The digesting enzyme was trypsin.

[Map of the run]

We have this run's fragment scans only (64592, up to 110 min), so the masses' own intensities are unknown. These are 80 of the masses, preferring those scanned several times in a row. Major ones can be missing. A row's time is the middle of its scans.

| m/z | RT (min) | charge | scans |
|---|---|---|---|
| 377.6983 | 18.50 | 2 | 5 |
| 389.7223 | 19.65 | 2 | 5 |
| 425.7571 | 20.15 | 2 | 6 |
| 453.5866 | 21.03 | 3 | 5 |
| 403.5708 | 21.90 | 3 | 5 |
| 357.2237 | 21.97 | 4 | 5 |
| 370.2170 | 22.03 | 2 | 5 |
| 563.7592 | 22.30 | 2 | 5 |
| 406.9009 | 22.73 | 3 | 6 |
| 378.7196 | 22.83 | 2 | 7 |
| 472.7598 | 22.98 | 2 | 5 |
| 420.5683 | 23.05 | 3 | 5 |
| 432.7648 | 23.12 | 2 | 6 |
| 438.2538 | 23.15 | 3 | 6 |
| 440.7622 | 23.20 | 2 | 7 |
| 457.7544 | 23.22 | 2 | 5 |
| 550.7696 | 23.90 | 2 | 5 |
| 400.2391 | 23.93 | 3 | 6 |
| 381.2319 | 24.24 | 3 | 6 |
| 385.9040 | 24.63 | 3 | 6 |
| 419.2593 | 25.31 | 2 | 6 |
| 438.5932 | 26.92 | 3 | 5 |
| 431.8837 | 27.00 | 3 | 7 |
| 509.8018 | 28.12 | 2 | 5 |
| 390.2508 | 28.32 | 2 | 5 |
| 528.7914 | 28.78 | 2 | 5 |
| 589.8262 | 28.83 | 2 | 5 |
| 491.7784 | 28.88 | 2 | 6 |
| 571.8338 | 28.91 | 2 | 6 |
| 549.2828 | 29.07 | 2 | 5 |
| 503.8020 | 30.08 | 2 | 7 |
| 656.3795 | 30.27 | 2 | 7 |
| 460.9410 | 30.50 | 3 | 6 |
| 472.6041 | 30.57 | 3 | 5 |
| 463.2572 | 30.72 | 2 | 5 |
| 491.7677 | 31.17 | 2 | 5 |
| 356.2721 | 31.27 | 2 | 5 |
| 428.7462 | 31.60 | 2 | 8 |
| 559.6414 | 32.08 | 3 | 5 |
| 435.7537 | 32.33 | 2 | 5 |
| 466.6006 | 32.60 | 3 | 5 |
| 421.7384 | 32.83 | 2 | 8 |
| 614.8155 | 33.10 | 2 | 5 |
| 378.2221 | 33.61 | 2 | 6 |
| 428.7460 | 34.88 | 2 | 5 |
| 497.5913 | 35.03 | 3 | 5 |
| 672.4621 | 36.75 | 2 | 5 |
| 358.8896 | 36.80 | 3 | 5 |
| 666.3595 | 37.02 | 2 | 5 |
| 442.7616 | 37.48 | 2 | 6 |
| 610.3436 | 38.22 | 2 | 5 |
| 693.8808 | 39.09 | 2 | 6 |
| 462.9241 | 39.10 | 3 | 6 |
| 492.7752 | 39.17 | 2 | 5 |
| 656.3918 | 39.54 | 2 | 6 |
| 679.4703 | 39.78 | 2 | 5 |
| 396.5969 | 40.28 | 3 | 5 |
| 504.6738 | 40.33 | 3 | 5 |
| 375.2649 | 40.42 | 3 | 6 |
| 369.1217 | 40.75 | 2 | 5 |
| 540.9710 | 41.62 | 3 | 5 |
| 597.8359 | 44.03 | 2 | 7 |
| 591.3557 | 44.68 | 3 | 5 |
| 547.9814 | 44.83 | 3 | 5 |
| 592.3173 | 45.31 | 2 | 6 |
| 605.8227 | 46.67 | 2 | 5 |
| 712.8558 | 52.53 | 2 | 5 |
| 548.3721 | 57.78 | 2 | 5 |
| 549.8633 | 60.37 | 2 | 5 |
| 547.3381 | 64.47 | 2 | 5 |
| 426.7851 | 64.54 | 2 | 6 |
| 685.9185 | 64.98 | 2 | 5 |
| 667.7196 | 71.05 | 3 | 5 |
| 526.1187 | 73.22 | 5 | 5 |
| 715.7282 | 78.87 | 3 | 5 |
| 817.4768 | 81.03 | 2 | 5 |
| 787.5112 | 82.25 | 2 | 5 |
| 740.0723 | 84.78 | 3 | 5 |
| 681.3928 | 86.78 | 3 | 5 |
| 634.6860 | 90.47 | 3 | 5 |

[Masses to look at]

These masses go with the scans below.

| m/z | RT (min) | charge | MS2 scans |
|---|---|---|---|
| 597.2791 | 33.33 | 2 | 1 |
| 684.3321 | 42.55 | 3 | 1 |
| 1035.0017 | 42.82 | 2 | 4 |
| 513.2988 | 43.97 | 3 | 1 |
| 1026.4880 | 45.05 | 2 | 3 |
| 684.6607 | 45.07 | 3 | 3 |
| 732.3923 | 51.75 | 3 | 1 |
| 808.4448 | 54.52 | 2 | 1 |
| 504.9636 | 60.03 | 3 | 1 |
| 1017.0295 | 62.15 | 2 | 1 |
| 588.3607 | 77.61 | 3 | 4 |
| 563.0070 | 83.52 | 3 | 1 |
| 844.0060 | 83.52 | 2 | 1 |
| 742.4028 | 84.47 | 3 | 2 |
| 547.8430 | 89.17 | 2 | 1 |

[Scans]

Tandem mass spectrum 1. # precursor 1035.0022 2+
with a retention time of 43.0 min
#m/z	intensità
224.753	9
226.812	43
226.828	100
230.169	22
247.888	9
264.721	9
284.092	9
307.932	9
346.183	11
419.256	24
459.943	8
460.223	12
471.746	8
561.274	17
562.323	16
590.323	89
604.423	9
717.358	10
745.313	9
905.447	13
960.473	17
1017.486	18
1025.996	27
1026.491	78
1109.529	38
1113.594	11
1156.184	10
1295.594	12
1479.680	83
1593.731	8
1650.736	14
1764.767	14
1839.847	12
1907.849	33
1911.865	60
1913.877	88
Peptide call: (tmtpro)-NGNPSGEGFTSGVTNNGR - confident
Labelled peaks:
590.323,b3
1479.680,y15
1026.491,prec-NH3²⁺
1109.529,y11
1025.996,prec-H2O²⁺
419.256,b1
1017.486,b8
561.274,y5
960.473,b7
562.323,a3
1650.736,y17
905.447,y9
1295.594,y13
460.223,y4
346.183,y3
717.358,y7
1593.731,y16

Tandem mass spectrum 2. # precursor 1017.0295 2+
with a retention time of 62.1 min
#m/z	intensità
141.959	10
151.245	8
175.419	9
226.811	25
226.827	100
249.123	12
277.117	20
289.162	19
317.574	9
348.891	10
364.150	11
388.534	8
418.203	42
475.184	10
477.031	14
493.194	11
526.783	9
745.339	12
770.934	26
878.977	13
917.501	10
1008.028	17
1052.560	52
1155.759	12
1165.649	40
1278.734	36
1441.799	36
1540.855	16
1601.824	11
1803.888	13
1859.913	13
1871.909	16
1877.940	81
Peptide call: FESEVYILSK(tmtpro)DEGGR - confident
Labelled peaks:
1052.560,y7
418.203,y4
1165.649,y8
1441.799,y10
1278.734,y9
770.934,y11²⁺
277.117,b2
289.162,y3
1008.028,prec-H2O²⁺
1540.855,y11
878.977,y13²⁺
249.123,a2
364.150,b3
493.194,b4
475.184,b4-H2O
526.783,y7²⁺

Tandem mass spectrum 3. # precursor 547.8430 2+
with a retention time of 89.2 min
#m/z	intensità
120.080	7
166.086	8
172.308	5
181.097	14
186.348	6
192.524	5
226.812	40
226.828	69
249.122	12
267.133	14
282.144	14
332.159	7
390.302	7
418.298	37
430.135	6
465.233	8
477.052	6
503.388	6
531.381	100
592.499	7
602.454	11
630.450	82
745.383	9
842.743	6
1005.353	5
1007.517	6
Peptide call: unknown

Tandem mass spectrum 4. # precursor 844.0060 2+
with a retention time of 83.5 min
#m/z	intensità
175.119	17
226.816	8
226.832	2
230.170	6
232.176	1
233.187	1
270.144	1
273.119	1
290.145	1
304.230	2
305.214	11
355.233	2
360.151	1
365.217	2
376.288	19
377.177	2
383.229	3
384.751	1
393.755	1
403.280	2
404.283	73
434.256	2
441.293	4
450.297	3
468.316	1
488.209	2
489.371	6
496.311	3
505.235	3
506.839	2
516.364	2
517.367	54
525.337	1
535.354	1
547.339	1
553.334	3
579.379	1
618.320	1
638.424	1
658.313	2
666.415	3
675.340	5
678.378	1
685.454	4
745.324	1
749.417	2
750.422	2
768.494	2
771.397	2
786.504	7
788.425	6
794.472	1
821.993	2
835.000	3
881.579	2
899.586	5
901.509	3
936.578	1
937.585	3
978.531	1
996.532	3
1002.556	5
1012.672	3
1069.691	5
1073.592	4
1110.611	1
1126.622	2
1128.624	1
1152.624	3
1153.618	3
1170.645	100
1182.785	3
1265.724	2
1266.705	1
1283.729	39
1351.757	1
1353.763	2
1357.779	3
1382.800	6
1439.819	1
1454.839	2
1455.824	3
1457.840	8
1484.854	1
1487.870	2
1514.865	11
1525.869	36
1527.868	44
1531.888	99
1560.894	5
Peptide call: (tmtpro)-VIPATILGIQSDR - confident
Labelled peaks:
1170.645,y11
404.283,b1
517.367,b2
1283.729,y12
376.288,a1
175.119,y1
305.214,whole tag
786.504,b5
788.425,y7
489.371,a2
675.340,y6
899.586,b6
1069.691,b8
1002.556,y9
1073.592,y10
685.454,b4
835.000,prec-H2O²⁺
1153.618,y11-NH3
901.509,y8
1152.624,y11-H2O
1012.672,b7
505.235,y4
383.229,internal-IPAT
1182.785,b9
496.311,internal-PATIL
553.334,internal-PATILG
768.494,b5-H2O
658.313,y6-NH3
488.209,y4-NH3
771.397,y7-NH3
1265.724,y12-H2O
377.177,y3
881.579,b6-H2O
618.320,y5
360.151,y3-NH3
290.145,y2
270.144,internal-PAT
273.119,y2-NH3
1266.705,y12-NH3

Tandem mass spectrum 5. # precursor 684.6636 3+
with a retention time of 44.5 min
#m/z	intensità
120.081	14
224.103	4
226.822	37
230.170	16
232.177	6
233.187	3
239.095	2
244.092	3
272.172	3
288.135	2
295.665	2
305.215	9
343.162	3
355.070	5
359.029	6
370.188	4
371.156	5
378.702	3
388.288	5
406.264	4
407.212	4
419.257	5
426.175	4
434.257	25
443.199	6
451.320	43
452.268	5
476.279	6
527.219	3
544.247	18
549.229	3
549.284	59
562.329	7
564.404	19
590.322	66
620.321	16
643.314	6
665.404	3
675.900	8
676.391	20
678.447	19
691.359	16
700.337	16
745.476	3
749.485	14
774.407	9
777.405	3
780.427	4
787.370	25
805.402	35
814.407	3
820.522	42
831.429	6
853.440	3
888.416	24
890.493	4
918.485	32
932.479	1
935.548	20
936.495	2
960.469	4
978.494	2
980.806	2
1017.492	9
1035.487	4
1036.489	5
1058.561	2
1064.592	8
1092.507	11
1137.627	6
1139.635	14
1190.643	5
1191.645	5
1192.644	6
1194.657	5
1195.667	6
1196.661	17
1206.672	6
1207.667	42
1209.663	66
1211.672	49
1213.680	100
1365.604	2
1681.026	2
Peptide call: (tmtpro)-NGNPSGEGFTSGVTN(-nh3)NGR - unlikely; alternatively (tmtpro)-NGNPSGEGFTSGVTNN(-nh3)GR - unlikely
Labelled peaks (top candidate):
590.322,b3
787.370,y8
888.416,y9
544.247,y5
700.337,y7
120.081,imm(F)
1092.507,y11
1017.492,b8
305.215,whole tag
774.407,b5
562.329,a3
831.429,b6
476.279,b2
443.199,y4
643.314,y6
419.257,b1
371.156,internal-PSGE
960.469,b7
426.175,y4-NH3
1035.487,y10
244.092,internal-GEG
527.219,y5-NH3
814.407,b6-NH3
1365.604,y14
932.479,a7

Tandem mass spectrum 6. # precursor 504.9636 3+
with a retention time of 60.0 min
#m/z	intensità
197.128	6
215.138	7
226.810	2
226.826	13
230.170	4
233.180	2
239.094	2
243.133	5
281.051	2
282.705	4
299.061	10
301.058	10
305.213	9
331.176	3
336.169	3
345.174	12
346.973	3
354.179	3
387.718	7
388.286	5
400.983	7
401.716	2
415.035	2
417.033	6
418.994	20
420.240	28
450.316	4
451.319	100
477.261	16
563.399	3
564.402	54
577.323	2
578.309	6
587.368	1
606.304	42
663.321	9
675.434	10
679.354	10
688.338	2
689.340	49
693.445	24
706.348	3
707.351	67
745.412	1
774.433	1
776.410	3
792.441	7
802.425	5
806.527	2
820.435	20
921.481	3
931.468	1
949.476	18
Peptide call: (tmtpro)-N(deam)GETLELK(tmtpro) - confident
Labelled peaks:
451.319,y1
707.351,b4
564.402,y2
689.340,b4-H2O
606.304,b3
420.240,b1
693.445,y3
820.435,b5
949.476,b6
477.261,b2
675.434,y3-H2O
679.354,a4
305.213,whole tag
792.441,a5
215.138,internal-TL
197.128,internal-TL-H2O
578.309,a3
802.425,b5-H2O
243.133,internal-LE
282.705,y2²⁺
921.481,a6
806.527,y4
931.468,b6-H2O

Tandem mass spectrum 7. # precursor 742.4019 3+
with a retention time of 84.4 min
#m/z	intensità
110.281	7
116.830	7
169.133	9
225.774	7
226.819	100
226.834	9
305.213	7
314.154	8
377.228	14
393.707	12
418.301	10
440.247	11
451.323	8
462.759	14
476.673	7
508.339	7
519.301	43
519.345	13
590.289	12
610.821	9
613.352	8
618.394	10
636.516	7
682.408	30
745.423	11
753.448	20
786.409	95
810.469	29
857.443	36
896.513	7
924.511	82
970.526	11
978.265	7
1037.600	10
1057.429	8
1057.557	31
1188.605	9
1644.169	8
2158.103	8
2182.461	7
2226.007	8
Peptide call: (tmtpro)-LTYAGNLMSLAPVAQSER - confident
Labelled peaks:
786.409,y7
924.511,b6
857.443,y8
1057.557,y10
682.408,b3
810.469,b5
753.448,b4
519.345,b2
590.289,y5
393.707,y7²⁺
970.526,y9
418.301,b1
1037.600,b7
1188.605,y11
896.513,a6
305.213,whole tag

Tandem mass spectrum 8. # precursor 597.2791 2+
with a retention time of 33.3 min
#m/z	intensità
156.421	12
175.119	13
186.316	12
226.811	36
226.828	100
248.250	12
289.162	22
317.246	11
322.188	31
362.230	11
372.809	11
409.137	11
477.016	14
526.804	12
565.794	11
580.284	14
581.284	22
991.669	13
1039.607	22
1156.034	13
Peptide call: unknown

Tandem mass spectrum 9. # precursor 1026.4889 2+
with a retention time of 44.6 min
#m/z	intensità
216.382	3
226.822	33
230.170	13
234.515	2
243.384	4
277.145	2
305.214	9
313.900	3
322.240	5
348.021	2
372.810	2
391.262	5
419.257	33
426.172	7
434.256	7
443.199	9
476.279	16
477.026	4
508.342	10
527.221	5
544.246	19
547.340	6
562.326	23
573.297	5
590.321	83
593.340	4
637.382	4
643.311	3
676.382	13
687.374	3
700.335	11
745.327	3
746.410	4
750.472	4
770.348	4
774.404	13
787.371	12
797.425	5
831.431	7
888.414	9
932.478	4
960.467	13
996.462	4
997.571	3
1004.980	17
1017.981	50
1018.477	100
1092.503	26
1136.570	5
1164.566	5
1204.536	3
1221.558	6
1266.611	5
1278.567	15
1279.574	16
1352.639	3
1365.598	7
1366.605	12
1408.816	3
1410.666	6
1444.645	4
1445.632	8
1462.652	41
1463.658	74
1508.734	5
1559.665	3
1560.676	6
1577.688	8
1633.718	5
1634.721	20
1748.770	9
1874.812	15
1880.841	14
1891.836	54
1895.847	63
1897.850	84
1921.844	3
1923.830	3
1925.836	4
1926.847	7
Peptide call: (tmtpro)-NGNPSGEGFTSGVTN(-nh3)NGR - unlikely; alternatively (tmtpro)-NGNPSGEGFTSGVTNN(-nh3)GR - unlikely
Labelled peaks (top candidate):
1018.477,prec-NH3²⁺ isotope
590.321,b3
1017.981,prec-NH3²⁺
1462.652,y15
419.257,b1
1092.503,y11
562.326,a3
544.246,y5
1279.574,y13 isotope
476.279,b2
1278.567,y13
774.404,b5
960.467,b7
787.371,y8
700.335,y7
305.214,whole tag
443.199,y4
888.414,y9
1445.632,y15-NH3
426.172,y4-NH3
831.431,b6
1365.598,y14
1221.558,y12
1633.718,y17
527.221,y5-NH3
573.297,b3-NH3
391.262,a1
1136.570,a9
1164.566,b9
1508.734,b13
1444.645,y15-H2O
932.478,a7
746.410,a5
770.348,y8-NH3
687.374,b4
1352.639,b11
1559.665,y16-NH3
643.311,y6

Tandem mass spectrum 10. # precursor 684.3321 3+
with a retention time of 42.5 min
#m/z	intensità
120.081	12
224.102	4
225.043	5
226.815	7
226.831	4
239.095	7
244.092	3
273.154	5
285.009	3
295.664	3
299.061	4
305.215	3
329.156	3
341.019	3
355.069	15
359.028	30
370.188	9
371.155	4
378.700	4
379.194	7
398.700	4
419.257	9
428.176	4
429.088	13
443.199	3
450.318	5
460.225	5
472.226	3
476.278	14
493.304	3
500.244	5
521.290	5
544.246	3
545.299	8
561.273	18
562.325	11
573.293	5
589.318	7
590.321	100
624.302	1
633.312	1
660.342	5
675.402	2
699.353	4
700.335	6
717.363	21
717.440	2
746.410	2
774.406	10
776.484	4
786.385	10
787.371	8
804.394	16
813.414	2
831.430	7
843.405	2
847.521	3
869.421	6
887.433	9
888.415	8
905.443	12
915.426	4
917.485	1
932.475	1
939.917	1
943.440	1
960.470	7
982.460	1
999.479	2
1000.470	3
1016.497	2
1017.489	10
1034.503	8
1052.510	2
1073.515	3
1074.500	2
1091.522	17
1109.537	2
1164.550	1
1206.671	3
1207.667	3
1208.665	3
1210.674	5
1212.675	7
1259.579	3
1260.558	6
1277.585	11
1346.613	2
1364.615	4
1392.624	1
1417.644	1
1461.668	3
Against scan 1, this peptide measures about 18.02 Da lighter. Shared peaks include scan 1's b1, b3, b7, b8, y4, y5 and y7. Shifted by that mass: scan 1's y9 to 887.433, y11 to 1091.522, y13 to 1277.585, y15 to 1461.668.
Peptide call: (tmtpro)-NGNPSGEGFT(-h2o)SGVTNNGR - probable
Labelled peaks:
590.321,b3
717.363,y7
561.273,y5
1091.522,y11
804.394,y8
476.278,b2
120.081,imm(F)
1277.585,y13
562.325,a3
774.406,b5
786.385,y8-H2O
1017.489,b8
887.433,y9
419.257,b1
787.371,y8-NH3
1034.503,y10
960.470,b7
831.430,b6
700.335,y7-NH3
869.421,y9-H2O
1260.558,y13-NH3
660.342,y6
460.225,y4
573.293,b3-NH3
699.353,y7-H2O
1364.615,y14
428.176,internal-PSGEG
371.155,internal-PSGE
1000.470,b8-NH3
305.215,whole tag
244.092,internal-GEG
329.156,y3-NH3
443.199,y4-NH3
1461.668,y15
1259.579,y13-H2O
1073.515,y11-H2O
544.246,y5-NH3
746.410,a5
999.479,b8-H2O
1074.500,y11-NH3
813.414,b6-H2O
1016.497,y10-H2O
1346.613,y14-H2O
1164.550,b9
943.440,b7-NH3
932.475,a7

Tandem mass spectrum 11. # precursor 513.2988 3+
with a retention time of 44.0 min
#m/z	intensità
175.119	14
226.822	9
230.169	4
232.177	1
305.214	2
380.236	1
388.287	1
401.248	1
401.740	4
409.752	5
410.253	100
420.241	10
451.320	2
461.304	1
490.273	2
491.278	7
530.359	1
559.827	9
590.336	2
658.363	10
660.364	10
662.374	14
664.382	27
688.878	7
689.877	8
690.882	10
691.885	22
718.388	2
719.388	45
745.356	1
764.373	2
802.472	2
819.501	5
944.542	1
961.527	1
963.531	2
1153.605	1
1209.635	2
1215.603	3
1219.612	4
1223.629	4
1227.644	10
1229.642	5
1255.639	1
Peptide call: (tmtpro)-DALDPK(tmtpro)DR - likely
Labelled peaks:
410.253,y4²⁺
719.388,b4
175.119,y1
420.241,b1
559.827,y7²⁺
491.278,b2
819.501,y4
401.740,y4-NH3²⁺
305.214,whole tag
802.472,y4-NH3
401.248,y4-H2O²⁺
530.359,internal-PK(tmtpro)

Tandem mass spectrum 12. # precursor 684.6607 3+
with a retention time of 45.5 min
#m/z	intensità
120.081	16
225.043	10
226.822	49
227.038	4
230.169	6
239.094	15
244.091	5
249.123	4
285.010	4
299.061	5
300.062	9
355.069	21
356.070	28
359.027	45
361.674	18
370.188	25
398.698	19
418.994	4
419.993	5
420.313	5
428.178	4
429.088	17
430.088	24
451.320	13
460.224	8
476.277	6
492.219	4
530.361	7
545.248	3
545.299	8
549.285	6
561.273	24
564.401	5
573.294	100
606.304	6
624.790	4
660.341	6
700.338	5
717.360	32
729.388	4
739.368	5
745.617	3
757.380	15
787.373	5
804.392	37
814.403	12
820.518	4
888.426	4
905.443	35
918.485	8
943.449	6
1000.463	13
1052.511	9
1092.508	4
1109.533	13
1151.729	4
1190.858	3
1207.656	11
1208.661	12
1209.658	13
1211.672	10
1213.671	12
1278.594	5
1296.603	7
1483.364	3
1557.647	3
Relative to scan 1, the neutral mass is about 17.03 Da lighter. The peaks in common include scan 1's y4, y5, y7, y9 and y11. Moved by the same mass: scan 1's b3 to 573.294, b7 to 943.449, b8 to 1000.463.
Peptide call: (tmtpro)-NGN(-nh3)PSGEGFTSGVTNNGR - likely
Labelled peaks:
573.294,b3
804.392,y8
905.443,y9
717.360,y7
561.273,y5
120.081,imm(F)
757.380,b5
1000.463,b8
1109.533,y11
814.403,b6
1052.511,y10
460.224,y4
545.299,a3
943.449,b7
660.341,y6
476.277,b2
700.338,y7-NH3
244.091,internal-GEG
739.368,b5-H2O
787.373,y8-NH3
428.178,internal-PSGEG
249.123,internal-FT
1092.508,y11-NH3
729.388,a5
545.248,y17³⁺

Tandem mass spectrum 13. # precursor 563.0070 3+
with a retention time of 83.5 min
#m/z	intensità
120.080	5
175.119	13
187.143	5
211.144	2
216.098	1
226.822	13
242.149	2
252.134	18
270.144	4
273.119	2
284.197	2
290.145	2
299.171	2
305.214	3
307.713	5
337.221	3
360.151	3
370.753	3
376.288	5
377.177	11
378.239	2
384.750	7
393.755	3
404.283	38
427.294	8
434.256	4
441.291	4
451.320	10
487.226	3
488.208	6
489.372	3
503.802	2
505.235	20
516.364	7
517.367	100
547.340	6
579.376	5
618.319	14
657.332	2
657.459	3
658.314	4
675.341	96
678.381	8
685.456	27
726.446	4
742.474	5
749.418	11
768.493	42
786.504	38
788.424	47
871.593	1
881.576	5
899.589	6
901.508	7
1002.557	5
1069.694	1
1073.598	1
Same neutral mass as scan 4, at another charge and at about the same time. The peaks in common include scan 4's y3, y4, y5, y6, y7, y8, y9 and y10.
Peptide call: (tmtpro)-VIPATILGIQSDR - confident
Labelled peaks:
517.367,b2
675.341,y6
788.424,y7
768.493,b5-H2O
404.283,b1
786.504,b5
685.456,b4
505.235,y4
252.134,internal-PAT-H2O
618.319,y5
175.119,y1
377.177,y3
901.508,y8
899.589,b6
488.208,y4-NH3
1002.557,y9
881.576,b6-H2O
376.288,a1
658.314,y6-NH3
270.144,internal-PAT
360.151,y3-NH3
657.459,a4
487.226,y4-H2O
489.372,a2
305.214,whole tag
299.171,internal-GIQ
290.145,y2
657.332,y6-H2O
242.149,internal-IQ
284.197,internal-ILG
211.144,internal-IP
273.119,y2-NH3
1073.598,y10
871.593,a6
1069.694,b8
216.098,internal-QS

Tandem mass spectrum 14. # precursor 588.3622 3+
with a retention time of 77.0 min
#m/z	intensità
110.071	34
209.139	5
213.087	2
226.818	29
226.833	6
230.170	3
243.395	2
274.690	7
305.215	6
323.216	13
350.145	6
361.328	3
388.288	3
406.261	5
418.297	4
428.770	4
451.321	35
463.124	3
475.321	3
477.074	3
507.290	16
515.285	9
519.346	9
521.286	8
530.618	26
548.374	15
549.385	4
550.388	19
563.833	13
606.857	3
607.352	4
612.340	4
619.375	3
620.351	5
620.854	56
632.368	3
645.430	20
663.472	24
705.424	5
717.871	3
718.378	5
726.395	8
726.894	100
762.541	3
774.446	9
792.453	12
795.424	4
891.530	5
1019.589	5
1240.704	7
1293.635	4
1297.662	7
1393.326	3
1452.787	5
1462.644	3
Peptide call: (tmtpro)-TIWSVQVPPK(tmtpro) - confident
Labelled peaks:
451.321,y1
645.430,y3
548.374,y2
323.216,y3²⁺
792.453,b4
774.446,b4-H2O
519.346,b2
274.690,y2²⁺
305.215,whole tag
1019.589,b6
891.530,b5
406.261,b1
705.424,b3

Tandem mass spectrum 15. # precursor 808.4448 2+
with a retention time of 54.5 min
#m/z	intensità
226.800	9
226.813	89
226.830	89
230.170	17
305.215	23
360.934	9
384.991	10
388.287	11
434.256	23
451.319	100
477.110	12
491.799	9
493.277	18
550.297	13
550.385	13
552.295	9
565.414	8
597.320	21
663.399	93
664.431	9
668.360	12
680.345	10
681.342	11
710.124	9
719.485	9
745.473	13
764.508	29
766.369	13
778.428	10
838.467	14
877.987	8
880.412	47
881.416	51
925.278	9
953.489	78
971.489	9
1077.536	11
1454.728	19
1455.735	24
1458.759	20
Peptide call: (tmtpro)-EYAGIDPDK(tmtpro) - confident
Labelled peaks:
451.319,y1
663.399,y3
953.489,b6
434.256,b1
305.215,whole tag
597.320,b2
838.467,b5
668.360,b3
778.428,y4

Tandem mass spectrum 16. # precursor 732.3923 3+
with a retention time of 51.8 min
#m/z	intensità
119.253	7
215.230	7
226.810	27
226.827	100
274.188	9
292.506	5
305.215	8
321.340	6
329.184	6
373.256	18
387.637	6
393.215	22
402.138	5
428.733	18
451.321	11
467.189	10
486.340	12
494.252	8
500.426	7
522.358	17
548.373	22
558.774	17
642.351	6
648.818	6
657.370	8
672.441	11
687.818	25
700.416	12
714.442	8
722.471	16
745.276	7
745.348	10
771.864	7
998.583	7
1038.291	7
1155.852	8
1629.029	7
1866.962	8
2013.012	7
Peptide call: (tmtpro)-SQHQAMEEEVSIAK(tmtpro) - confident
Labelled peaks:
687.818,b9²⁺
393.215,b4²⁺
428.733,b5²⁺
558.774,b7²⁺
522.358,y2
722.471,y4
451.321,y1
305.215,whole tag
657.370,b3
494.252,b6²⁺
771.864,b11-H2O²⁺
329.184,b3²⁺

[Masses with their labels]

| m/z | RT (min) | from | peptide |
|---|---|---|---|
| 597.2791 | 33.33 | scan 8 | unlabelled |
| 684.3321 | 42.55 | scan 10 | (tmtpro)-NGNPSGEGFT(-h2o)SGVTNNGR |
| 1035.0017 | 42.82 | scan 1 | (tmtpro)-NGNPSGEGFTSGVTNNGR |
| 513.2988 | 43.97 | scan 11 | (tmtpro)-DALDPK(tmtpro)DR (uncertain) |
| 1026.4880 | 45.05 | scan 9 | (tmtpro)-NGNPSGEGFTSGVTN(-nh3)NGR (only a guess) |
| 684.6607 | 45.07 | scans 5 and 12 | (tmtpro)-NGN(-nh3)PSGEGFTSGVTNNGR (uncertain) |
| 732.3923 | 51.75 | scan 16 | (tmtpro)-SQHQAMEEEVSIAK(tmtpro) |
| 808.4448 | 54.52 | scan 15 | (tmtpro)-EYAGIDPDK(tmtpro) |
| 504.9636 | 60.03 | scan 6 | (tmtpro)-N(deam)GETLELK(tmtpro) |
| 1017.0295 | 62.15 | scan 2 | FESEVYILSK(tmtpro)DEGGR |
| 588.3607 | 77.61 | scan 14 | (tmtpro)-TIWSVQVPPK(tmtpro) |
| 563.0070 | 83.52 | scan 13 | (tmtpro)-VIPATILGIQSDR |
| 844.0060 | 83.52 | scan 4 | (tmtpro)-VIPATILGIQSDR |
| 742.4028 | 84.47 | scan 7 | (tmtpro)-LTYAGNLMSLAPVAQSER |
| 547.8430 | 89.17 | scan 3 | unlabelled |